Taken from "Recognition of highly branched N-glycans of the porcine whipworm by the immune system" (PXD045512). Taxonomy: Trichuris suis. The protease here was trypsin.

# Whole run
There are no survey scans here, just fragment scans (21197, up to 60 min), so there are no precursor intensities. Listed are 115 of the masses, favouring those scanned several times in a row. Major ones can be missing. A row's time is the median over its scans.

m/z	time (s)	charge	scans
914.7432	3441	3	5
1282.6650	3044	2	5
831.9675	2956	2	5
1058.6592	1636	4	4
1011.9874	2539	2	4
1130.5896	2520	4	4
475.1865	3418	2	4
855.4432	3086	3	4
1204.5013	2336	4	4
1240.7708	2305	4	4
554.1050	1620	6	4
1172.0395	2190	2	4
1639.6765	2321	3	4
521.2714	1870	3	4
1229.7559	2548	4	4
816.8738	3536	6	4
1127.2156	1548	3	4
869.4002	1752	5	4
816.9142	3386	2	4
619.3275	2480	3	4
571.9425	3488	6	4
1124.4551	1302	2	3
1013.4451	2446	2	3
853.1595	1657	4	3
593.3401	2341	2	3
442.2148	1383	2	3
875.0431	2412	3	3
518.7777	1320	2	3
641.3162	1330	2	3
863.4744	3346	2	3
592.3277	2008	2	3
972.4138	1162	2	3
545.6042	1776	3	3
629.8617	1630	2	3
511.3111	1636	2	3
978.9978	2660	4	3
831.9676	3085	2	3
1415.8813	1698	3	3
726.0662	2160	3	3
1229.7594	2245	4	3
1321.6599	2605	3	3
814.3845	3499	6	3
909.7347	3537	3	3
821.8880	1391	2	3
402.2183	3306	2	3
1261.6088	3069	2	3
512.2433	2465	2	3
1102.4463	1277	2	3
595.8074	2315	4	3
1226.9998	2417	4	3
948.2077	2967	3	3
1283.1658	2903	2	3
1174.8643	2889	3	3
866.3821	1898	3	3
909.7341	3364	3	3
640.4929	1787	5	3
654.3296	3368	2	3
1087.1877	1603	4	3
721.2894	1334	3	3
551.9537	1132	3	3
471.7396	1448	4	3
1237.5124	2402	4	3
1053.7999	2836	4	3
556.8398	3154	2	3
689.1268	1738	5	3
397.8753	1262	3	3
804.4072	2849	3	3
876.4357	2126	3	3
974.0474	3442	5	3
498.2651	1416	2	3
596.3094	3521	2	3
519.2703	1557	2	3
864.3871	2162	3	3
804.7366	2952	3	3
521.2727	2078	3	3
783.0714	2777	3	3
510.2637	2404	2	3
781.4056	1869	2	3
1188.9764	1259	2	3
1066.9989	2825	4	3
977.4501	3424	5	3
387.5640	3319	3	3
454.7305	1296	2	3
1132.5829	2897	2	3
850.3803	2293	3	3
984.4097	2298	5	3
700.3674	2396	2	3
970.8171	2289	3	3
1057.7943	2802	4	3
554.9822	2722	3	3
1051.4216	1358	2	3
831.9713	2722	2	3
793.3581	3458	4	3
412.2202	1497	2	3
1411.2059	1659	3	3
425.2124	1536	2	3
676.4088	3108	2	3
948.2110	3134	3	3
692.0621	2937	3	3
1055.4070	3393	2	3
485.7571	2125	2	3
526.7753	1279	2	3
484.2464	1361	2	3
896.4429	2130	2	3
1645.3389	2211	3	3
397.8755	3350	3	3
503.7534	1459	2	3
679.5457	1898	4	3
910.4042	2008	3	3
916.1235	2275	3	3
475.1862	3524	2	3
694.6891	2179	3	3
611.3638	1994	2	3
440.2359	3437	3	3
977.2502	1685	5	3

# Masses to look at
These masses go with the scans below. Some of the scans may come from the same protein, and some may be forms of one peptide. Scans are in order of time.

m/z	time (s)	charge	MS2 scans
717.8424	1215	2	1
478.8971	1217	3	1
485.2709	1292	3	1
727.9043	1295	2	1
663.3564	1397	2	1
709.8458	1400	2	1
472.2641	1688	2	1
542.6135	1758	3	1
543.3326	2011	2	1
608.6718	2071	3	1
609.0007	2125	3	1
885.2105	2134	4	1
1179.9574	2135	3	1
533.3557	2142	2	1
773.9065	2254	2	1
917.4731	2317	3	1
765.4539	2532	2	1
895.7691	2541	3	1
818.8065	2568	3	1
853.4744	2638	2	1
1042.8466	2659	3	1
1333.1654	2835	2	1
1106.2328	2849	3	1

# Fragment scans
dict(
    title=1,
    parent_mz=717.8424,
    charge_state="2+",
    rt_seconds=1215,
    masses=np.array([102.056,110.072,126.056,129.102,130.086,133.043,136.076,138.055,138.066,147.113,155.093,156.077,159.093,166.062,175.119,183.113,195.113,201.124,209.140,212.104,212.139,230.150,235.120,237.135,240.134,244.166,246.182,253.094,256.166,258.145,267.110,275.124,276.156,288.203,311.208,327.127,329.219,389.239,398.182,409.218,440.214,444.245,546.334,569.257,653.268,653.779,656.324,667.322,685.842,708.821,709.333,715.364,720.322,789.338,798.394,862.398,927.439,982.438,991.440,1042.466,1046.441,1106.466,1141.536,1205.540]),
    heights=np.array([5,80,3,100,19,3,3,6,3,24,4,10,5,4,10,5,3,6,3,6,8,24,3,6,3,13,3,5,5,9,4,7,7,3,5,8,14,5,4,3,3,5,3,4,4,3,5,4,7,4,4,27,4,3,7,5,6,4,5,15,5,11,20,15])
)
Labelled peaks:
* 147.11 = y1 +K
* 276.16 = y2 +E
* 389.24 = y3 +I
* 715.36 = y6 +PND
* 862.40 = y7 +M(ox)
* 991.44 = y8 +E
* 1106.47 = y9 +D
* 1205.54 = y10 +V
* 667.32 = y11++ +K
* 230.15 = b2 +TK
* 329.22 = b3 +V
* 444.25 = b4 +D
* 720.32 = b6 +EM(ox)
* 1046.44 = b9 +PND
* 129.10 = y1-H2O
* 130.09 = y1-NH3
* 258.15 = y2-H2O
* 798.39 = y7-CH4SO
* 927.44 = y8-CH4SO
* 1042.47 = y9-CH4SO
* 1141.54 = y10-CH4SO
* 212.14 = b2-H2O
* 311.21 = b3-H2O
* 656.32 = b6-CH4SO
* 685.84 = p-CH4SO++
* 709.33 = p-NH3++
* 327.13 = internal-PND
* 440.21 = internal-PNDI
* 569.26 = internal-PNDIE
* 102.06 = imm(E)
Suggested sequence: TKVDEM(ox)PNDIEK, very strong
Source protein: RNA helicase (M514_18479, A0A085NIN4)

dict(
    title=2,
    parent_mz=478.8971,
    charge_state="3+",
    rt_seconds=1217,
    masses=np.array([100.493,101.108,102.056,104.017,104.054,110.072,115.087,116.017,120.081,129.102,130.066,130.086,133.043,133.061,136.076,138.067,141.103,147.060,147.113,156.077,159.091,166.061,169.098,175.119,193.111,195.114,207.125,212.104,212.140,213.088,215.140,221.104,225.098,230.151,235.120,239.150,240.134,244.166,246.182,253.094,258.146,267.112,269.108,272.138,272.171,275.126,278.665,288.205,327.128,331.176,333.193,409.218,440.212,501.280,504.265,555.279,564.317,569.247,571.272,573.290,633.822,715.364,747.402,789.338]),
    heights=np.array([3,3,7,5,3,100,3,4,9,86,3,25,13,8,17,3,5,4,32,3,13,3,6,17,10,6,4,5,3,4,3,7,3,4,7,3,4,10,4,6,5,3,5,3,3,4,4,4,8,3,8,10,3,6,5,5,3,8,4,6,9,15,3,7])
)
The same neutral mass as scan 1, in a different charge state and at about the same time. Shared peaks include scan 1's b2, y1 and y6.
Labelled peaks:
* 147.11 = y1 +K
* 504.27 = y4 +DIE
* 715.36 = y6 +PN
* 230.15 = b2 +TK
* 573.29 = b5 +VDE
* 129.10 = y1-H2O
* 130.09 = y1-NH3
* 258.15 = y2-H2O
* 130.07 = y2-NH3++
* 212.14 = b2-H2O
* 555.28 = b5-H2O
* 571.27 = b10-H2O++
* 101.11 = imm(K)
* 102.06 = imm(E)
* 104.05 = imm(M)
Suggested sequence: TKVDEM(ox)PNDIEK, strong
Source protein: RNA helicase (M514_18479, A0A085NIN4)

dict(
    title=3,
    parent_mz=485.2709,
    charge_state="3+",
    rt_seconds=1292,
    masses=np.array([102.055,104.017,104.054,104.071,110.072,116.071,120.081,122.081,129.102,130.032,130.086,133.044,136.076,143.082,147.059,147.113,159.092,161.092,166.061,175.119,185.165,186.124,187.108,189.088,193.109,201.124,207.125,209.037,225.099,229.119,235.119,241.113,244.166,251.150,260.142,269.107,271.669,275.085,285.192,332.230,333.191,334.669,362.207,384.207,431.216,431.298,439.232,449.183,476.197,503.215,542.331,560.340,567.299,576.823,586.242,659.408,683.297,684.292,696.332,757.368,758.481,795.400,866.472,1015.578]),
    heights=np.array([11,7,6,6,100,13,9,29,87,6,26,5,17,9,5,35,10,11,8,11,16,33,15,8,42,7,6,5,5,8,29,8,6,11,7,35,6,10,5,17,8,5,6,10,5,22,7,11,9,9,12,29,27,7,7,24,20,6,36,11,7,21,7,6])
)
Labelled peaks:
* 147.11 = y1 +K
* 332.23 = y3 +GK
* 431.30 = y4 +V
* 560.34 = y5 +E
* 659.41 = y6 +V
* 758.48 = y7 +V
* 1015.58 = y9 +QE
* 576.82 = y10++ +H
* 189.09 = b2 +ST
* 439.23 = b4 +LH
* 696.33 = b6 +QE
* 795.40 = b7 +V
* 129.10 = y1-H2O
* 130.09 = y1-NH3
* 542.33 = y5-H2O
* 271.67 = y5-H2O++
* 161.09 = a2
* 285.19 = internal-VGK
* 102.06 = imm(E)
* 110.07 = imm(H)
Suggested sequence: STLHQEVVEVGKK, very strong
Source protein: Purine nucleoside phosphorylase (M513_06599, A0A085N2J0)

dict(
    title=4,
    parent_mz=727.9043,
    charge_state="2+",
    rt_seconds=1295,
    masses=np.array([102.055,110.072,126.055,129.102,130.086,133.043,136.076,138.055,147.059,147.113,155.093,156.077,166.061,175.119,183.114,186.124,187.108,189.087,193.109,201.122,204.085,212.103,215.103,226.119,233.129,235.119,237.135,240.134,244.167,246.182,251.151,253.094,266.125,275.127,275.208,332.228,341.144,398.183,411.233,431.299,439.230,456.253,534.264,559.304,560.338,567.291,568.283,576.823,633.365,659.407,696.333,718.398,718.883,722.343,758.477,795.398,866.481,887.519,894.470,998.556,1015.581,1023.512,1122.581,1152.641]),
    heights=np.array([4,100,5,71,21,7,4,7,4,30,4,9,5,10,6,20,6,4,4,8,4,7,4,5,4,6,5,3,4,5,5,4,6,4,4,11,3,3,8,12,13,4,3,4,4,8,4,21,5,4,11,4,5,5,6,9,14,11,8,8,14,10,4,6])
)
Labelled peaks:
* 147.11 = y1 +K
* 275.21 = y2 +K
* 332.23 = y3 +G
* 431.30 = y4 +V
* 560.34 = y5 +E
* 659.41 = y6 +V
* 758.48 = y7 +V
* 887.52 = y8 +E
* 1015.58 = y9 +Q
* 1152.64 = y10 +H
* 576.82 = y10++
* 633.37 = y11++ +L
* 189.09 = b2 +ST
* 439.23 = b4 +LH
* 567.29 = b5 +Q
* 696.33 = b6 +E
* 795.40 = b7 +V
* 894.47 = b8 +V
* 1023.51 = b9 +E
* 1122.58 = b10 +V
* 129.10 = y1-H2O
* 130.09 = y1-NH3
* 998.56 = y9-NH3
* 411.23 = a4
* 718.40 = p-H2O++
* 186.12 = internal-GK
* 251.15 = internal-LH
* 266.13 = internal-HQ
* 102.06 = imm(E)
* 110.07 = imm(H)
Suggested sequence: STLHQEVVEVGKK as its M+1 isotope, very strong
Source protein: Purine nucleoside phosphorylase (M513_06599, A0A085N2J0)

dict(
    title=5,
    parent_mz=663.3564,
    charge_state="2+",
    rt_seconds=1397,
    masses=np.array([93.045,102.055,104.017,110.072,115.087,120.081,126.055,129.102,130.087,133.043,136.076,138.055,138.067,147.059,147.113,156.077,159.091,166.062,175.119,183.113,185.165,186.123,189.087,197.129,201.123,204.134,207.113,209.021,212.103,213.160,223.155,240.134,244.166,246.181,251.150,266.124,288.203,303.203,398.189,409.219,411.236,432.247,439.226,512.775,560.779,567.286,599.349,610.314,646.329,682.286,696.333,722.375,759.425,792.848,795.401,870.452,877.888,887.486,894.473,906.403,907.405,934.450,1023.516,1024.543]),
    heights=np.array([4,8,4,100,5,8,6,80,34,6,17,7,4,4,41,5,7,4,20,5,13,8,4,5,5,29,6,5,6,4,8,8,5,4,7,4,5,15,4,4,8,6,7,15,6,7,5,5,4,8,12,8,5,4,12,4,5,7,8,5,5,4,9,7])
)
Against scan 3, this peptide measures about 128.09 Da lighter. Recurring here: scan 3's b2, b4, b6, b7 and y1. Shifted by that mass, divided by the ion's charge: scan 3's y3 to 204.13 (y2 here), y4 to 303.20 (y3 here), y5 to 432.25 (y4 here), y9 to 887.49 (y8 here), y10++ to 512.78 (y9++ here).
Labelled peaks:
* 147.11 = y1 +K
* 204.13 = y2 +G
* 303.20 = y3 +V
* 432.25 = y4 +E
* 759.43 = y7 +EVV
* 887.49 = y8 +Q
* 1024.54 = y9 +H
* 512.78 = y9++
* 189.09 = b2 +ST
* 439.23 = b4 +LH
* 567.29 = b5 +Q
* 696.33 = b6 +E
* 795.40 = b7 +V
* 894.47 = b8 +V
* 1023.52 = b9 +E
* 129.10 = y1-H2O
* 130.09 = y1-NH3
* 186.12 = y2-H2O
* 870.45 = y8-NH3
* 411.24 = a4
* 223.16 = internal-LH-CO
* 251.15 = internal-LH
* 266.12 = internal-HQ
* 102.06 = imm(E)
* 110.07 = imm(H)
Suggested sequence: STLHQEVVEVGK, very strong
Source protein: Purine nucleoside phosphorylase (M513_06599, A0A085N2J0)

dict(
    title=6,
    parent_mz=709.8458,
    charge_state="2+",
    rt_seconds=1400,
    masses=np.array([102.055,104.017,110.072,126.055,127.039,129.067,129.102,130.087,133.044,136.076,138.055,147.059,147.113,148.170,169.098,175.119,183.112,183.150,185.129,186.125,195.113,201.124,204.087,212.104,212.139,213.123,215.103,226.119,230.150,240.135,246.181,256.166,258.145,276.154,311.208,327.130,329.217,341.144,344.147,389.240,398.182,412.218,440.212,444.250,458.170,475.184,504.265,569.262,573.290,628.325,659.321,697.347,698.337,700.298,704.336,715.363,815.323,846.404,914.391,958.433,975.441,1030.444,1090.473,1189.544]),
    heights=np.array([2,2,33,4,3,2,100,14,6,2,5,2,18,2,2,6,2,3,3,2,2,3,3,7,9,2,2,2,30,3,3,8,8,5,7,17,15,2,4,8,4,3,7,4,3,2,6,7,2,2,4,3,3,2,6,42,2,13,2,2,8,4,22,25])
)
Compared with scan 2, the neutral mass is about 15.99 Da lighter. Shared peaks include that scan's b2, b5, y1, y4 and y6.
Labelled peaks:
* 147.11 = y1 +K
* 276.15 = y2 +E
* 389.24 = y3 +I
* 504.27 = y4 +D
* 715.36 = y6 +PN
* 846.40 = y7 +M
* 975.44 = y8 +E
* 1090.47 = y9 +D
* 1189.54 = y10 +V
* 659.32 = y11++ +K
* 230.15 = b2 +TK
* 329.22 = b3 +V
* 444.25 = b4 +D
* 573.29 = b5 +E
* 704.34 = b6 +M
* 1030.44 = b9 +PND
* 129.10 = y1-H2O
* 130.09 = y1-NH3
* 258.15 = y2-H2O
* 697.35 = y6-H2O
* 698.34 = y6-NH3
* 212.14 = b2-H2O
* 213.12 = b2-NH3
* 311.21 = b3-H2O
* 212.10 = internal-PN
* 215.10 = internal-VD
* 327.13 = internal-PND
* 344.15 = internal-VDE
* 440.21 = internal-PNDI
* 458.17 = internal-MPND
* 475.18 = internal-VDEM
* 102.06 = imm(E)
Suggested sequence: TKVDEMPNDIEK, very strong
Source protein: RNA helicase (M514_18479, A0A085NIN4)

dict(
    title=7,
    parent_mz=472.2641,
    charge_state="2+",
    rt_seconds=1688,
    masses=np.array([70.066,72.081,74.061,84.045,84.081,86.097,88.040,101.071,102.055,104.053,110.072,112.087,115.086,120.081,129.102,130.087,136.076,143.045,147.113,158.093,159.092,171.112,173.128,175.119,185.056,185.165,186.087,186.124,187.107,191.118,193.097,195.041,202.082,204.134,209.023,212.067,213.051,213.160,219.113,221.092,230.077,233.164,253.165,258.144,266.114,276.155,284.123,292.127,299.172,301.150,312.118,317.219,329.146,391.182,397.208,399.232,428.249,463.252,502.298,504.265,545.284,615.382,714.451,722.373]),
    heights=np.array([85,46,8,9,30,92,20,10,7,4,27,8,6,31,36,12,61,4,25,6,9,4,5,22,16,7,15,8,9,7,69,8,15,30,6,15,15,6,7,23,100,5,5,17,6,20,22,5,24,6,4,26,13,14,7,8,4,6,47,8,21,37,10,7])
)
Labelled peaks:
* 147.11 = y1 +K
* 204.13 = y2 +G
* 317.22 = y3 +I
* 502.30 = y5 +GQ
* 615.38 = y6 +L
* 714.45 = y7 +V
* 230.08 = b2 +DN
* 329.15 = b3 +V
* 129.10 = y1-H2O
* 130.09 = y1-NH3
* 186.12 = y2-H2O
* 187.11 = y2-NH3
* 428.25 = y4-NH3
* 212.07 = b2-H2O
* 213.05 = b2-NH3
* 312.12 = b3-NH3
* 88.04 = a1
* 202.08 = a2
* 301.15 = a3
* 158.09 = internal-GQ-CO
* 171.11 = internal-LG
* 185.17 = internal-VL-CO
* 186.09 = internal-GQ
* 213.16 = internal-VL
* 299.17 = internal-LGQ
* 72.08 = imm(V)
* 84.05 = imm(Q-NH3)
* 84.08 = imm(K-NH3)
* 86.10 = imm(L/I)
* 101.07 = imm(Q)
Suggested sequence: DNVLGQIGK, very strong
Source protein: Calpain catalytic domain-containing protein (M513_10306, A0A085LV26)

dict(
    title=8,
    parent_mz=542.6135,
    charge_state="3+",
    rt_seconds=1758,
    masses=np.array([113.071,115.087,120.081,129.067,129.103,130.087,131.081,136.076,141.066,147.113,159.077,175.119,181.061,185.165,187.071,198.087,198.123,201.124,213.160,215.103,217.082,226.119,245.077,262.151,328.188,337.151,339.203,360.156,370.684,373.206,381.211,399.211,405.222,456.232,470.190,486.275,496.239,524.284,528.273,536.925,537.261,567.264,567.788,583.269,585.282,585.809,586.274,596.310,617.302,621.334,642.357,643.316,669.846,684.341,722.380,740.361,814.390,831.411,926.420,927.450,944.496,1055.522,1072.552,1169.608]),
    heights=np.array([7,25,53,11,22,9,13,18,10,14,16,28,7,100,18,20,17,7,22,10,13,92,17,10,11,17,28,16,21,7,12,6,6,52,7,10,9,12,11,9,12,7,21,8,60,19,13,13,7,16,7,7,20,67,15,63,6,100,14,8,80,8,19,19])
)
Labelled peaks:
* 175.12 = y1 +R
* 262.15 = y2 +S
* 399.21 = y3 +H
* 456.23 = y4 +G
* 684.34 = y6 +VE
* 831.41 = y7 +F
* 944.50 = y8 +L
* 1072.55 = y9 +Q
* 1169.61 = y10 +P
* 213.16 = b2 +IV
* 328.19 = b3 +D
* 567.26 = y5-H2O
* 814.39 = y7-NH3
* 1055.52 = y9-NH3
* 528.27 = y9-NH3++
* 185.17 = a2
* 187.07 = internal-EG
* 198.12 = internal-PQ-CO
* 215.10 = internal-VD
* 217.08 = internal-DE-CO
* 226.12 = internal-PQ
* 245.08 = internal-DE
* 339.20 = internal-PQL
* 470.19 = internal-DEPQ
* 486.28 = internal-PQLF
* 120.08 = imm(F)
Suggested sequence: IVDEPQLFVEGHSR, very strong
Source protein: Calpain catalytic domain-containing protein (M513_10306, A0A085LV26)
Further peaks fit a co-eluting peptide: GTGEPFDFSK [z=2] - y1 147.11, b2 159.08, y3 381.21, y4 496.24, y6 740.36, y8 926.42

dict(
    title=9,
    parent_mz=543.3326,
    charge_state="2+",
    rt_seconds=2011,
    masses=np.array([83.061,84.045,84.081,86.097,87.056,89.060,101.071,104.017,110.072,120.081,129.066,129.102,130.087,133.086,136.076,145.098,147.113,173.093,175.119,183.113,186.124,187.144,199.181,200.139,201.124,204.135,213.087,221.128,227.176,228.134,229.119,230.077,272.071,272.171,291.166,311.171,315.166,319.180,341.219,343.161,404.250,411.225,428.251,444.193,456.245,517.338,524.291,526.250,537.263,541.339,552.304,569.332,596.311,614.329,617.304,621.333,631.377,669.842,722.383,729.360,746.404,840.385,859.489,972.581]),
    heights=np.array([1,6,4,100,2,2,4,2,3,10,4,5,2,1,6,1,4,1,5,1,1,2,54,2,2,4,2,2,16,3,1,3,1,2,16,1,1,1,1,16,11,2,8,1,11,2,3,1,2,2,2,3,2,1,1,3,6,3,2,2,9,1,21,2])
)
Labelled peaks:
* 147.11 = y1 +K
* 204.14 = y2 +G
* 291.17 = y3 +S
* 404.25 = y4 +I
* 517.34 = y5 +I
* 631.38 = y6 +N
* 746.40 = y7 +D
* 859.49 = y8 +L
* 972.58 = y9 +I
* 227.18 = b2 +II
* 569.33 = b5 +LDN
* 129.10 = y1-H2O
* 130.09 = y1-NH3
* 186.12 = y2-H2O
* 552.30 = b5-NH3
* 199.18 = a2
* 541.34 = a5
* 183.11 = internal-IS-H2O
* 200.14 = internal-NI-CO
* 201.12 = internal-IS
* 228.13 = internal-NI
* 229.12 = internal-LD
* 230.08 = internal-DN
* 341.22 = internal-NII
* 343.16 = internal-LDN
* 428.25 = internal-NIIS
* 456.25 = internal-ILDN
* 84.08 = imm(K-NH3)
* 86.10 = imm(L/I)
* 87.06 = imm(N)
Suggested sequence: IILDNIISGK, very strong
Source protein: Calpain catalytic domain-containing protein (M513_10306, A0A085LV26)

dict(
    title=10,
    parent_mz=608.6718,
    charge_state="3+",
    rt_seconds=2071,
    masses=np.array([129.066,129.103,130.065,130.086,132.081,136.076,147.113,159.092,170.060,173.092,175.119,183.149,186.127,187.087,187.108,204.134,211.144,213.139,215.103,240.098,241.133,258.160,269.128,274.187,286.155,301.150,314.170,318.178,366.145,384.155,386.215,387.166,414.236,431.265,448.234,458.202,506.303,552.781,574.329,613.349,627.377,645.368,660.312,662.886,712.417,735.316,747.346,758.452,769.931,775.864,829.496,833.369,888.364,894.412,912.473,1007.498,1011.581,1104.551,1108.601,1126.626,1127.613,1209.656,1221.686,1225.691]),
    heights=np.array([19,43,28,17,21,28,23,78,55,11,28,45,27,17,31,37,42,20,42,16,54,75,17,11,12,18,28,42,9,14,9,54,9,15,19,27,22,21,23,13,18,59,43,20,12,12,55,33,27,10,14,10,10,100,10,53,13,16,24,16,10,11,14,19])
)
Labelled peaks:
* 147.11 = y1 +K
* 204.13 = y2 +G
* 318.18 = y3 +N
* 431.27 = y4 +I
* 627.38 = y6 +PV
* 506.30 = y9++ +DRL
* 1126.63 = y10 +D
* 1225.69 = y11 +V
* 613.35 = y11++
* 662.89 = y12++ +V
* 712.42 = y13++ +V
* 769.93 = y14++ +D
* 286.16 = b2 +WV
* 129.10 = y1-H2O
* 130.09 = y1-NH3
* 187.11 = y2-NH3
* 301.15 = y3-NH3
* 414.24 = y4-NH3
* 1108.60 = y10-H2O
* 258.16 = a2
* 314.17 = internal-VDV
* 159.09 = imm(W)
Suggested sequence: WVDVVVDDRLPVINGK, very strong
Source protein: Calpain catalytic domain-containing protein (M513_10306, A0A085LV26)

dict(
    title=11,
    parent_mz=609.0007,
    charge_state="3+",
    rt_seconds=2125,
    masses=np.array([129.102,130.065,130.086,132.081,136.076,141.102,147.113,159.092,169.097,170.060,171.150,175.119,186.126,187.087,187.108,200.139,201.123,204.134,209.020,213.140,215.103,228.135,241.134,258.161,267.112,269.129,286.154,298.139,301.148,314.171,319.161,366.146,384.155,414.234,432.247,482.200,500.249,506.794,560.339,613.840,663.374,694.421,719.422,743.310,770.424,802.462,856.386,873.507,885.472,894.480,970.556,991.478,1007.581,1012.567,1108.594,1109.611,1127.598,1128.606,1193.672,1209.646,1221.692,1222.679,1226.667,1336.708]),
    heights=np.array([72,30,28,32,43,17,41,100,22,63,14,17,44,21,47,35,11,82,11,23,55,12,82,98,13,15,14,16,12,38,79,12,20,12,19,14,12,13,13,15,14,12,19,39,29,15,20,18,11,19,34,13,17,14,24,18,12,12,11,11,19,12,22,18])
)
Against scan 10, this peptide measures about 0.99 Da heavier. Shared peaks include scan 10's b2, y1 and y2. Shifted by that mass, divided by the ion's charge: that scan's y3 to 319.16, y4 to 432.25, y9++ to 506.79, y10 to 1127.60, y11 to 1226.67.
Labelled peaks:
* 147.11 = y1 +K
* 204.13 = y2 +G
* 319.16 = y3 +N(deam)
* 432.25 = y4 +I
* 1012.57 = y9
* 506.79 = y9++
* 1127.60 = y10 +D
* 1226.67 = y11 +V
* 613.84 = y11++
* 663.37 = y12++ +V
* 770.42 = y14++ +DV
* 286.15 = b2 +WV
* 500.25 = b4 +DV
* 129.10 = y1-H2O
* 130.09 = y1-NH3
* 187.11 = y2-NH3
* 301.15 = y3-H2O
* 414.23 = y4-H2O
* 1109.61 = y10-H2O
* 1209.65 = y11-NH3
* 258.16 = a2
* 314.17 = internal-VDV
* 159.09 = imm(W)
* 1128.61 = y10 M+1
Suggested sequence: WVDVVVDDRLPVIN(deam)GK, very strong
Source protein: Calpain catalytic domain-containing protein (M513_10306, A0A085LV26)

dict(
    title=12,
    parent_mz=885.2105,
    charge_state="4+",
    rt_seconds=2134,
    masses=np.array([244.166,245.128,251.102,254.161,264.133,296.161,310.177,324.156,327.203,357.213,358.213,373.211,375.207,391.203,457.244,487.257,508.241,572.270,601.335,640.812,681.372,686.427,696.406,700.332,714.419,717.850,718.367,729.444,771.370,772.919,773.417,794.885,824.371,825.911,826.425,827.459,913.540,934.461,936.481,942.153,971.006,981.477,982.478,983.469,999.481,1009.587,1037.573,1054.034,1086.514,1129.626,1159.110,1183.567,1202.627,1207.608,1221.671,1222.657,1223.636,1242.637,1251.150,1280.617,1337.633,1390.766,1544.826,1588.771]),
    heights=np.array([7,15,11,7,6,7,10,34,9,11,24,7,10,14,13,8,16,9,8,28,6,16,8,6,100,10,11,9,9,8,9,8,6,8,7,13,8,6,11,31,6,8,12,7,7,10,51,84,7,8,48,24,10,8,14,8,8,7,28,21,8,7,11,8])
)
Labelled peaks:
* 310.18 = y2 +YK
* 457.24 = y3 +F
* 572.27 = y4 +D
* 700.33 = y5 +Q
* 771.37 = y6 +A
* 999.48 = y8 +DL
* 1086.51 = y9 +S
* 1183.57 = y10 +P
* 1280.62 = y11 +P
* 640.81 = y11++
* 1337.63 = y12 +G
* 717.85 = y13++ +P
* 1588.77 = y15 +PG
* 794.89 = y15++
* 1054.03 = y20++
* 1159.11 = y22++ +PI
* 1202.63 = y23++ +S
* 1251.15 = y24++ +P
* 942.15 = y27+++ +PPE
* 357.21 = b3 +KVE
* 601.34 = b5 +PF
* 714.42 = b6 +I
* 1037.57 = b9 +PPE
* 1221.67 = b11 +PS
* 1129.63 = b22++
* 981.48 = y8-H2O
* 1242.64 = y24-NH3++
* 696.41 = b6-H2O
* 686.43 = a6
* 245.13 = internal-PF
* 254.16 = internal-PR
* 324.16 = internal-PPE
* 358.21 = internal-PFI
* 487.26 = internal-EPFI
* 508.24 = internal-PPEPS
Suggested sequence: KVEPFIPPEPSPIPRPPAPGPGPPSDLAQDFYK, strong
Source protein: Calpain catalytic domain-containing protein (M513_10306, A0A085LV26)

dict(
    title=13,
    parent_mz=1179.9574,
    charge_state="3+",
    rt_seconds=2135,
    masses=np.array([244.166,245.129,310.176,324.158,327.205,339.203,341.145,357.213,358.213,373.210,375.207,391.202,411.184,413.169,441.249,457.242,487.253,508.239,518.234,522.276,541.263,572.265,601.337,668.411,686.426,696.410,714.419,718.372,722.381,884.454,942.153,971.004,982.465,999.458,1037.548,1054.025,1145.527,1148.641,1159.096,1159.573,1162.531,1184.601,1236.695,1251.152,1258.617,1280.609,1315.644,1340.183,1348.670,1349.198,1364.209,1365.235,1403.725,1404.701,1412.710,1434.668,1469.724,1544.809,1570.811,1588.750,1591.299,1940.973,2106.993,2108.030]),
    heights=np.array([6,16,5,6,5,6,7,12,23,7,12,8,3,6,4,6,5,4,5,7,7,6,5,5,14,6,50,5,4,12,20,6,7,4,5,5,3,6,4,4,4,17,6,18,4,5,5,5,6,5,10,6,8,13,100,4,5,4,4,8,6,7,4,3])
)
Same neutral mass as scan 12, in a different charge state and at about the same time. Recurring here: that scan's y2, y3, y4, y11, y15, y20++, y22++ and y24++.
Labelled peaks:
* 310.18 = y2 +YK
* 457.24 = y3 +F
* 572.27 = y4 +D
* 884.45 = y7 +LAQ
* 999.46 = y8 +D
* 1280.61 = y11 +PPS
* 1434.67 = y13 +PG
* 1588.75 = y15 +PG
* 1054.03 = y20++
* 1159.10 = y22++ +PI
* 1251.15 = y24++ +PS
* 1315.64 = y25++ +E
* 1364.21 = y26++ +P
* 1412.71 = y27++ +P
* 1591.30 = y30++ +PFI
* 357.21 = b3 +KVE
* 601.34 = b5 +PF
* 714.42 = b6 +I
* 1037.55 = b9 +PPE
* 982.47 = y8-NH3
* 1403.73 = y27-H2O++
* 339.20 = b3-H2O
* 696.41 = b6-H2O
* 245.13 = internal-PF
* 358.21 = internal-PFI
* 411.18 = internal-PEPS
* 487.25 = internal-EPFI
* 508.24 = internal-PPEPS
Suggested sequence: KVEPFIPPEPSPIPRPPAPGPGPPSDLAQDFYK, strong
Source protein: Calpain catalytic domain-containing protein (M513_10306, A0A085LV26)

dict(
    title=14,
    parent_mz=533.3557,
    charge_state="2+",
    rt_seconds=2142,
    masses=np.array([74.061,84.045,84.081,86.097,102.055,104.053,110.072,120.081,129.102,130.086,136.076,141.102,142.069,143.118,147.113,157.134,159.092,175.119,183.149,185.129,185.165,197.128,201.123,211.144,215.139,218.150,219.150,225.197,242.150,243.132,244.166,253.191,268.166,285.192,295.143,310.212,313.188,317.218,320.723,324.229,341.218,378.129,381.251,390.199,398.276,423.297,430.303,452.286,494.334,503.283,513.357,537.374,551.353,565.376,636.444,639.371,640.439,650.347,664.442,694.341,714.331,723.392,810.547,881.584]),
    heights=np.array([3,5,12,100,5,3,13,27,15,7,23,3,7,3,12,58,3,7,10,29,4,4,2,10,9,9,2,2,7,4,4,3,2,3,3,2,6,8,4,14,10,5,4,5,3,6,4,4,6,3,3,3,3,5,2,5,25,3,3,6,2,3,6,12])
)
Labelled peaks:
* 147.11 = y1 +K
* 218.15 = y2 +A
* 317.22 = y3 +V
* 430.30 = y4 +L
* 640.44 = y6 +PL
* 320.72 = y6++
* 810.55 = y8 +GL
* 881.58 = y9 +A
* 185.13 = b2 +AL
* 313.19 = b4 +AG
* 129.10 = y1-H2O
* 130.09 = y1-NH3
* 201.12 = y2-NH3
* 157.13 = a2
* 285.19 = a4
* 183.15 = internal-LP-CO
* 211.14 = internal-LP
* 242.15 = internal-LAG
* 268.17 = internal-GLP
* 324.23 = internal-LPL
* 381.25 = internal-GLPL
* 423.30 = internal-PLLV
* 494.33 = internal-PLLVA
* 84.08 = imm(K-NH3)
* 86.10 = imm(L/I)
Suggested sequence: ALAGLPLLVAK, very strong
Source protein: Eukaryotic translation initiation factor 5B (M514_13838, A0A085NCG8)

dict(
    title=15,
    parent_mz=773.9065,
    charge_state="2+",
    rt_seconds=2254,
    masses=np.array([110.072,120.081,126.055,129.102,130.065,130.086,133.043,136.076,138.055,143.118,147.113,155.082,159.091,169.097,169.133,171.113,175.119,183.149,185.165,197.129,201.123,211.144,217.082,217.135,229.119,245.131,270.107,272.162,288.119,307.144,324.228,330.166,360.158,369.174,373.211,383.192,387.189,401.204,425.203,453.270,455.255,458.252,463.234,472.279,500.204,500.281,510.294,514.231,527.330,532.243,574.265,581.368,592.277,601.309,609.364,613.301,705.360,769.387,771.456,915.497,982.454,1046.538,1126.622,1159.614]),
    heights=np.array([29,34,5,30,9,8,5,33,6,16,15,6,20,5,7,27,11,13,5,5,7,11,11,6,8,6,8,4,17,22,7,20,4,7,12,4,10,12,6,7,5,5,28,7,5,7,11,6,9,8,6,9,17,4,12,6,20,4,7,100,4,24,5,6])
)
Labelled peaks:
* 147.11 = y1 +K
* 307.14 = y2 +C(cam)
* 463.23 = y4 +GV
* 592.28 = y5 +E
* 705.36 = y6 +L
* 915.50 = y8 +PI
* 458.25 = y8++
* 1046.54 = y9 +M
* 1159.61 = y10 +L
* 171.11 = b2 +VA
* 272.16 = b3 +T
* 387.19 = b4 +D
* 129.10 = y1-H2O
* 130.09 = y1-NH3
* 574.27 = y5-H2O
* 369.17 = b4-H2O
* 613.30 = b6-H2O
* 143.12 = a2
* 183.15 = internal-PI-CO
* 201.12 = internal-DL-CO
* 211.14 = internal-PI
* 217.08 = internal-TD
* 217.14 = internal-LM-CO
* 229.12 = internal-DL
* 245.13 = internal-LM
* 270.11 = internal-ATD-H2O
* 288.12 = internal-ATD
* 324.23 = internal-PIL
* 330.17 = internal-TDL
* 360.16 = internal-DLM
* 401.20 = internal-ATDL
* 453.27 = internal-PILE
* 510.29 = internal-PILEG
* 609.36 = internal-PILEGV
* 133.04 = imm(C(cam))
Suggested sequence: VATDLMPILEGVC(cam)K as its M+1 isotope, very strong
Source protein: Purine nucleoside phosphorylase (M513_06599, A0A085N2J0)

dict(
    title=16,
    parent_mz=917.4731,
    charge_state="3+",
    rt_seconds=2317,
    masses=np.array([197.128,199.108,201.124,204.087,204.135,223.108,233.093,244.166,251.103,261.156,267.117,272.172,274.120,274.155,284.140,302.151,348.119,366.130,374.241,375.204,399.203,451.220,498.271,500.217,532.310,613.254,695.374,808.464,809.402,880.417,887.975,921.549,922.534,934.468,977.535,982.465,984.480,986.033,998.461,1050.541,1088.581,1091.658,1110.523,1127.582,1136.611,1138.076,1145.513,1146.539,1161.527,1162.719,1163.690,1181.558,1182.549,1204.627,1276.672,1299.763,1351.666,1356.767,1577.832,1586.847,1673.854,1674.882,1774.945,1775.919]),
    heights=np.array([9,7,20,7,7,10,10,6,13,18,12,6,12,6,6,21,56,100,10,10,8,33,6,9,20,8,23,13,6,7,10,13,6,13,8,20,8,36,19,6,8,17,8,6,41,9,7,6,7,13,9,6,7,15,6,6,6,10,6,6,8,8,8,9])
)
Labelled peaks:
* 204.14 = y2 +GK
* 261.16 = y3 +G
* 374.24 = y4 +L
* 532.31 = y6 +GT
* 695.37 = y7 +Y
* 808.46 = y8 +L
* 921.55 = y9 +L
* 1091.66 = y11 +GI
* 1299.76 = y13 +HA
* 1356.77 = y14 +G
* 1586.85 = y16 +TE
* 1774.95 = y18 +TS
* 887.98 = y18++
* 986.03 = y20++ +PV
* 1136.61 = y23++ +PGF
* 251.10 = b2 +YS
* 366.13 = b3 +D
* 977.54 = y20-NH3++
* 1127.58 = y23-H2O++
* 233.09 = b2-H2O
* 348.12 = b3-H2O
* 1146.54 = b11-H2O
* 223.11 = a2
* 197.13 = internal-PV
* 201.12 = internal-VT
* 302.15 = internal-PGF
* 399.20 = internal-PGFP
* 498.27 = internal-PGFPV
Suggested sequence: YSDIPGFPVTSTEGHAGILLYGTLGGK, very strong
Source protein: Purine nucleoside phosphorylase (M513_06599, A0A085N2J0)

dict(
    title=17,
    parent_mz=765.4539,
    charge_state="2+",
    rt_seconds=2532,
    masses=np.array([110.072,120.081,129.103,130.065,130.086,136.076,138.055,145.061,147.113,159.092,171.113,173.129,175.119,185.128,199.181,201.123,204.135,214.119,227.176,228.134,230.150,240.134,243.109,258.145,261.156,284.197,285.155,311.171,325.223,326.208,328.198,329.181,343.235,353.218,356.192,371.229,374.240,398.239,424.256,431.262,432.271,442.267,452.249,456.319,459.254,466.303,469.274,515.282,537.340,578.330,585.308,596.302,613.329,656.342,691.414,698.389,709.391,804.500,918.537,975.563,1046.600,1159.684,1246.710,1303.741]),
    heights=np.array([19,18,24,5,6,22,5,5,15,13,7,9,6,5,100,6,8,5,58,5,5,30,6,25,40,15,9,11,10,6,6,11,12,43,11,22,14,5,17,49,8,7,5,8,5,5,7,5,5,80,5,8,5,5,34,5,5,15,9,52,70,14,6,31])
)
Labelled peaks:
* 147.11 = y1 +K
* 204.14 = y2 +G
* 261.16 = y3 +G
* 374.24 = y4 +L
* 431.26 = y5 +G
* 578.33 = y6 +F
* 691.41 = y7 +I
* 804.50 = y8 +L
* 918.54 = y9 +N
* 975.56 = y10 +G
* 1046.60 = y11 +A
* 1159.68 = y12 +I
* 1246.71 = y13 +S
* 1303.74 = y14 +G
* 227.18 = b2 +IL
* 284.20 = b3 +G
* 371.23 = b4 +S
* 129.10 = y1-H2O
* 130.09 = y1-NH3
* 353.22 = b4-H2O
* 466.30 = b5-H2O
* 537.34 = b6-H2O
* 709.39 = b8-NH3
* 199.18 = a2
* 343.24 = a4
* 145.06 = internal-GS
* 171.11 = internal-LG
* 173.13 = internal-SI-CO
* 185.13 = internal-IA
* 201.12 = internal-SI
* 228.13 = internal-NL
* 240.13 = internal-LGS-H2O
* 243.11 = internal-AGN
* 258.15 = internal-LGS
* 285.16 = internal-GNL
* 329.18 = internal-GSIA
* 356.19 = internal-IAGN
* 398.24 = internal-GNLI
* 120.08 = imm(F)
Suggested sequence: ILGSIAGNLIFGLGGK, very strong
Source protein: Calpain catalytic domain-containing protein (M513_10306, A0A085LV26)

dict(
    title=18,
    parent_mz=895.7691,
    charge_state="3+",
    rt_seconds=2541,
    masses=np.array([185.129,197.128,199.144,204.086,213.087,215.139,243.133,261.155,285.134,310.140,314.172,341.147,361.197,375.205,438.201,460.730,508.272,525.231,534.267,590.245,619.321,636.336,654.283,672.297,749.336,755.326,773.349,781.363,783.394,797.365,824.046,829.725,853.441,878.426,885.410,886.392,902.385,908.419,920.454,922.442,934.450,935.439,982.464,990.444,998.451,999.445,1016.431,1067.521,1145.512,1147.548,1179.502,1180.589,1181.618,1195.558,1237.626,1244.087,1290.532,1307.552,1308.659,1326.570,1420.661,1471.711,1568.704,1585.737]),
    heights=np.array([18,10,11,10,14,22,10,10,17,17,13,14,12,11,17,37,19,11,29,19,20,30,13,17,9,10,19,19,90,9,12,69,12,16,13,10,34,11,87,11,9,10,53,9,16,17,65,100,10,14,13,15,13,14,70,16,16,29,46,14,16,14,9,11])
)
Labelled peaks:
* 361.20 = y2 +WR
* 783.39 = y5 +FQF
* 920.45 = y6 +H
* 460.73 = y6++
* 1067.52 = y7 +F
* 534.27 = y7++
* 1180.59 = y8 +I
* 1237.63 = y9 +G
* 619.32 = y9++
* 1308.66 = y10 +A
* 1471.71 = y11 +Y
* 908.42 = y14++ +TEN
* 1195.56 = y19++
* 1244.09 = y20++ +P
* 829.73 = y20+++
* 199.14 = b2 +VV
* 508.27 = b5 +PPD
* 636.34 = b6 +Q
* 197.13 = internal-VP
* 213.09 = internal-PD
* 285.13 = internal-FH
* 310.14 = internal-PPD
* 341.15 = internal-PDQ
* 438.20 = internal-PPDQ
* 525.23 = internal-PPDQS
* 672.30 = internal-PPDQSF
Suggested sequence: VVPPDQSFTENYAGIFHFQFWR, very strong
Source protein: Calpain catalytic domain-containing protein (M513_10306, A0A085LV26)

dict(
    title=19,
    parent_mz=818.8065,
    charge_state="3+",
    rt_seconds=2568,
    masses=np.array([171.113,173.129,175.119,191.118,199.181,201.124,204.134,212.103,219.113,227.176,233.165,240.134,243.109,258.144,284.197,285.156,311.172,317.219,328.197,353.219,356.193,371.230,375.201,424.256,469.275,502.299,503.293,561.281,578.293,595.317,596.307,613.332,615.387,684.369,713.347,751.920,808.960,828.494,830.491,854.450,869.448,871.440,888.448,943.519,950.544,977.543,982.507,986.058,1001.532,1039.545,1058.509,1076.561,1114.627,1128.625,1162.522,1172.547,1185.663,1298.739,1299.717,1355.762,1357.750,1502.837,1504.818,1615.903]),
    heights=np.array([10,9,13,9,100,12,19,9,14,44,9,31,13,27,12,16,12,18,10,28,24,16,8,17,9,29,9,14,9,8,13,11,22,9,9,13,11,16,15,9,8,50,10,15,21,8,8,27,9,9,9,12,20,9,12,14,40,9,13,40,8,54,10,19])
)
Compared with scan 17, this peptide measures about 924.50 Da heavier. Shared peaks include scan 17's b2, b3, b4 and y2. Moved by the same mass: that scan's y3 to 1185.66 (y12 here), y4 to 1298.74 (y13 here), y5 to 1355.76 (y14 here), y6 to 1502.84 (y15 here), y7 to 1615.90 (y16 here).
Labelled peaks:
* 204.13 = y2 +GK
* 317.22 = y3 +I
* 502.30 = y5 +GQ
* 615.39 = y6 +L
* 828.49 = y8 +NV
* 943.52 = y9 +D
* 1128.63 = y11 +GK
* 1185.66 = y12 +G
* 1298.74 = y13 +L
* 1355.76 = y14 +G
* 1502.84 = y15 +F
* 751.92 = y15++
* 1615.90 = y16 +I
* 950.54 = y19++ +GNL
* 986.06 = y20++ +A
* 1114.63 = y23++ +GSI
* 227.18 = b2 +IL
* 284.20 = b3 +G
* 371.23 = b4 +S
* 977.54 = y20-NH3++
* 353.22 = b4-H2O
* 199.18 = a2
* 171.11 = internal-LG
* 173.13 = internal-SI-CO
* 201.12 = internal-SI
* 240.13 = internal-LGS-H2O
* 243.11 = internal-AGN
* 258.14 = internal-LGS
* 285.16 = internal-GNL
* 356.19 = internal-IAGN
* 375.20 = internal-FGLG
Suggested sequence: ILGSIAGNLIFGLGGKDNVLGQIGK, very strong
Source protein: Calpain catalytic domain-containing protein (M513_10306, A0A085LV26)

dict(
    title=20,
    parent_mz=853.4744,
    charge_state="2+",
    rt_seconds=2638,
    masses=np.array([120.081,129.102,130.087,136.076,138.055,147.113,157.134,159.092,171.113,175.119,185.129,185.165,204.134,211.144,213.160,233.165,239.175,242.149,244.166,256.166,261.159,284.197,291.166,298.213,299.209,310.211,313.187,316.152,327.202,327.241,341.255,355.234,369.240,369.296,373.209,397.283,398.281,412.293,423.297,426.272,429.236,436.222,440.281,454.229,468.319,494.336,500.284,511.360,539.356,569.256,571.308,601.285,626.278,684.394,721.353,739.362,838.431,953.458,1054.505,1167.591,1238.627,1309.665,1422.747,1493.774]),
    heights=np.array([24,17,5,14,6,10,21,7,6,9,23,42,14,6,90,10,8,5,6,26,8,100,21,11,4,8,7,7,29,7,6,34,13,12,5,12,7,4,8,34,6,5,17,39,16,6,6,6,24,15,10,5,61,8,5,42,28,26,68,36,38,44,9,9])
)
Labelled peaks:
* 147.11 = y1 +K
* 204.13 = y2 +G
* 291.17 = y3 +S
* 454.23 = y4 +Y
* 569.26 = y5 +D
* 626.28 = y6 +G
* 739.36 = y7 +L
* 838.43 = y8 +V
* 953.46 = y9 +D
* 1054.51 = y10 +T
* 1167.59 = y11 +I
* 1238.63 = y12 +A
* 1309.67 = y13 +A
* 1422.75 = y14 +I
* 1493.77 = y15 +A
* 213.16 = b2 +VL
* 284.20 = b3 +A
* 397.28 = b4 +I
* 468.32 = b5 +A
* 539.36 = b6 +A
* 129.10 = y1-H2O
* 130.09 = y1-NH3
* 436.22 = y4-H2O
* 721.35 = y7-H2O
* 185.17 = a2
* 511.36 = a6
* 157.13 = internal-LA-CO
* 171.11 = internal-LG
* 185.13 = internal-LA
* 256.17 = internal-AIA
* 298.21 = internal-LAI
* 316.15 = internal-TDV
* 327.20 = internal-AIAA
* 429.24 = internal-ITDV
* 136.08 = imm(Y)
Suggested sequence: VLAIAAITDVLGDYSGK, very strong
Source protein: Purine nucleoside phosphorylase (M513_06599, A0A085N2J0)

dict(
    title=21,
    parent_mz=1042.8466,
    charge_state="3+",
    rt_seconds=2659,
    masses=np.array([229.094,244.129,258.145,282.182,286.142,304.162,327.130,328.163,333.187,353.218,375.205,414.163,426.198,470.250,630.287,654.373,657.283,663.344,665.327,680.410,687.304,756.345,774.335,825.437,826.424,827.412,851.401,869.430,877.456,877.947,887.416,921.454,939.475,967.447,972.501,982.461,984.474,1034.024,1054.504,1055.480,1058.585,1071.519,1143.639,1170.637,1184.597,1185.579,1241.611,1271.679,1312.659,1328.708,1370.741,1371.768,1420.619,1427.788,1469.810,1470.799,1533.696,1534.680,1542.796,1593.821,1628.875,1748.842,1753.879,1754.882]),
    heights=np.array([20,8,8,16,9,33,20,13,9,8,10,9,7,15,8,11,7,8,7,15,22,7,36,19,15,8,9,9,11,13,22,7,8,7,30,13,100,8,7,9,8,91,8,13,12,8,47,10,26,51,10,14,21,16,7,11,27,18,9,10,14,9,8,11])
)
Labelled peaks:
* 304.16 = y2 +ER
* 630.29 = y5 +PND
* 687.30 = y6 +G
* 774.34 = y7 +S
* 887.42 = y8 +L
* 984.47 = y9 +P
* 1071.52 = y10 +S
* 1184.60 = y11 +I
* 1241.61 = y12 +G
* 1312.66 = y13 +A
* 1593.82 = y16 +PAL
* 286.14 = b3 +IGD
* 1420.62 = b12
* 1533.70 = b13 +L
* 851.40 = b15++ +PA
* 967.45 = y9-NH3
* 258.15 = a3
* 282.18 = internal-LPA
* 327.13 = internal-PND
* 353.22 = internal-PALA
Suggested sequence: IGDMMVITDHFC(cam)LPALAGISPLSGPNDER, strong
Source protein: Purine nucleoside phosphorylase (M513_06599, A0A085N2J0)

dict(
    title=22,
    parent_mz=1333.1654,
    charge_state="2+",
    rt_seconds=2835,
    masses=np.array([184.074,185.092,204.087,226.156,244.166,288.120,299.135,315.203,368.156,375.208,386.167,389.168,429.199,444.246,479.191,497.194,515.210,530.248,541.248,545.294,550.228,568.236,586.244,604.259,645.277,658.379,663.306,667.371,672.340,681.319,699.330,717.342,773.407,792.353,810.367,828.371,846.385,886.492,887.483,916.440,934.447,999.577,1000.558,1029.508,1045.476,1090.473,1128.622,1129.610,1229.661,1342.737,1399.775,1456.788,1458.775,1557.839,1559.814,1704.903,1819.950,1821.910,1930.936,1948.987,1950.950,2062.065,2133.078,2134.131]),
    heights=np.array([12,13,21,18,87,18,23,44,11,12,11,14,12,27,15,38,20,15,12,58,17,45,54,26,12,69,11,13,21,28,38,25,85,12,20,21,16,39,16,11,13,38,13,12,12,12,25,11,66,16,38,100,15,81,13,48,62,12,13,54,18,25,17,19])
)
Labelled peaks:
* 244.17 = y2 +PK
* 315.20 = y3 +A
* 444.25 = y4 +E
* 545.29 = y5 +T
* 658.38 = y6 +L
* 773.41 = y7 +D
* 886.49 = y8 +I
* 999.58 = y9 +L
* 1128.62 = y10 +E
* 1229.66 = y11 +T
* 1342.74 = y12 +L
* 1399.78 = y13 +G
* 1456.79 = y14 +G
* 1557.84 = y15 +T
* 1704.90 = y16 +F
* 1819.95 = y17 +D
* 1948.99 = y18 +E
* 2062.07 = y19 +L
* 2133.08 = y20 +A
* 604.26 = b7
* 717.34 = b8 +L
* 846.39 = b9 +E
* 226.16 = y2-H2O
* 299.14 = b4-H2O
* 386.17 = b5-H2O
* 515.21 = b6-H2O
* 586.24 = b7-H2O
* 699.33 = b8-H2O
* 828.37 = b9-H2O
* 1090.47 = b11-H2O
* 288.12 = internal-SEA
* 389.17 = internal-TSEA
* 429.20 = internal-ALED
Suggested sequence: GGTTSEALEDFTGGLTELIDLTEAPK, very strong
Source protein: Calpain catalytic domain-containing protein (M513_10306, A0A085LV26)

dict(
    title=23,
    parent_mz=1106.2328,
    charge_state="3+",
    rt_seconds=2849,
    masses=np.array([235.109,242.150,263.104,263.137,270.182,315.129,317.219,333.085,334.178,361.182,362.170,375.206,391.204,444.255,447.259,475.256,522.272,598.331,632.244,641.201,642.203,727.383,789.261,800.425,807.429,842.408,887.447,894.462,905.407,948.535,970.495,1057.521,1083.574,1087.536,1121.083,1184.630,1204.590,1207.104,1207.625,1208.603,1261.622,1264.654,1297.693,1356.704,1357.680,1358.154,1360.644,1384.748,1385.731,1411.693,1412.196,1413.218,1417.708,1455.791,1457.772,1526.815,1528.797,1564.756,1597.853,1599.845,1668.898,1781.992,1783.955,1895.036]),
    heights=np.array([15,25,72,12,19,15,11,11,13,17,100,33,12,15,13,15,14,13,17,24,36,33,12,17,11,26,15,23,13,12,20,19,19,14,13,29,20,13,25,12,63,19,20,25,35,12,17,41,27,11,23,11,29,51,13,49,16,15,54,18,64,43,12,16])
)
Labelled peaks:
* 598.33 = y4
* 727.38 = y5 +E
* 842.41 = y6 +D
* 970.50 = y7 +K
* 1083.57 = y8 +L
* 1184.63 = y9 +T
* 1297.69 = y10 +L
* 1384.75 = y11 +S
* 1455.79 = y12 +A
* 1526.82 = y13 +A
* 1597.85 = y14 +A
* 1668.90 = y15 +A
* 1781.99 = y16 +L
* 1895.04 = y17 +L
* 1121.08 = y19++ +C(cam)W
* 1207.10 = y21++ +GD
* 1356.70 = y24++ +GEL
* 263.10 = b2 +FD
* 362.17 = b3 +V
* 475.26 = b4 +I
* 1411.69 = y25-H2O++
* 1412.20 = y25-NH3++
* 235.11 = a2
* 334.18 = a3
* 447.26 = a4
* 242.15 = internal-IQ
* 315.13 = internal-QGE
* 333.09 = internal-GDC(cam)
Suggested sequence: FDVIQGELGDC(cam)WLLAAAASLTLKDELFYR as its M+2 isotope, very strong
Source protein: Calpain catalytic domain-containing protein (M513_10306, A0A085LV26)

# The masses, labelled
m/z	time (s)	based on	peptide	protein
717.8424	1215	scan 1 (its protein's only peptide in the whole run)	TKVDEM(ox)PNDIEK	RNA helicase (A0A085NIN4) (rests on one peptide)
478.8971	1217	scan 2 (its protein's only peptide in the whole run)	TKVDEM(ox)PNDIEK	RNA helicase (A0A085NIN4) (rests on one peptide)
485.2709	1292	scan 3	STLHQEVVEVGKK	Purine nucleoside phosphorylase (A0A085N2J0)
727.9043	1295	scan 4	STLHQEVVEVGKK as its M+1 isotope	Purine nucleoside phosphorylase (A0A085N2J0)
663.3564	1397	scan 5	STLHQEVVEVGK	Purine nucleoside phosphorylase (A0A085N2J0)
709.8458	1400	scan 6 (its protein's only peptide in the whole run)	TKVDEMPNDIEK	RNA helicase (A0A085NIN4) (rests on one peptide)
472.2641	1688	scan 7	DNVLGQIGK	Calpain catalytic domain-containing protein (A0A085LV26)
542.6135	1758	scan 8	IVDEPQLFVEGHSR	Calpain catalytic domain-containing protein (A0A085LV26)
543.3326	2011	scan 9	IILDNIISGK	Calpain catalytic domain-containing protein (A0A085LV26)
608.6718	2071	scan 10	WVDVVVDDRLPVINGK	Calpain catalytic domain-containing protein (A0A085LV26)
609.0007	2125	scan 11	WVDVVVDDRLPVIN(deam)GK	Calpain catalytic domain-containing protein (A0A085LV26)
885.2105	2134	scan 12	KVEPFIPPEPSPIPRPPAPGPGPPSDLAQDFYK	Calpain catalytic domain-containing protein (A0A085LV26)
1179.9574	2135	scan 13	KVEPFIPPEPSPIPRPPAPGPGPPSDLAQDFYK	Calpain catalytic domain-containing protein (A0A085LV26)
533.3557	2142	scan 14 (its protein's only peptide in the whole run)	ALAGLPLLVAK	Eukaryotic translation initiation factor 5B (A0A085NCG8) (rests on one peptide)
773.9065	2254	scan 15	VATDLMPILEGVC(cam)K as its M+1 isotope	Purine nucleoside phosphorylase (A0A085N2J0)
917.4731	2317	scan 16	YSDIPGFPVTSTEGHAGILLYGTLGGK	Purine nucleoside phosphorylase (A0A085N2J0)
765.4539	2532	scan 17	ILGSIAGNLIFGLGGK	Calpain catalytic domain-containing protein (A0A085LV26)
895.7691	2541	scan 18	VVPPDQSFTENYAGIFHFQFWR	Calpain catalytic domain-containing protein (A0A085LV26)
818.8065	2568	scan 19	ILGSIAGNLIFGLGGKDNVLGQIGK	Calpain catalytic domain-containing protein (A0A085LV26)
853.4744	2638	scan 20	VLAIAAITDVLGDYSGK	Purine nucleoside phosphorylase (A0A085N2J0)
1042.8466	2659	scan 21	IGDMMVITDHFC(cam)LPALAGISPLSGPNDER	Purine nucleoside phosphorylase (A0A085N2J0)
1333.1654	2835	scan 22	GGTTSEALEDFTGGLTELIDLTEAPK	Calpain catalytic domain-containing protein (A0A085LV26)
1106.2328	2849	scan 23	FDVIQGELGDC(cam)WLLAAAASLTLKDELFYR as its M+2 isotope	Calpain catalytic domain-containing protein (A0A085LV26)

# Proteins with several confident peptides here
- Scans 3, 4, 5, 15, 16, 20 and 21: 6 peptides of Purine nucleoside phosphorylase (M513_06599, A0A085N2J0). These scans cover residues 71-97, 147-175 and 256-299 of its 301 residues.
- Scans 7, 8, 9, 10, 11, 12, 13, 17, 18, 19, 22 and 23: 10 peptides of Calpain catalytic domain-containing protein (M513_10306, A0A085LV26). These scans cover residues 288-322, 326-358, 400-464, 468-483 and 516-541 of its 835 residues.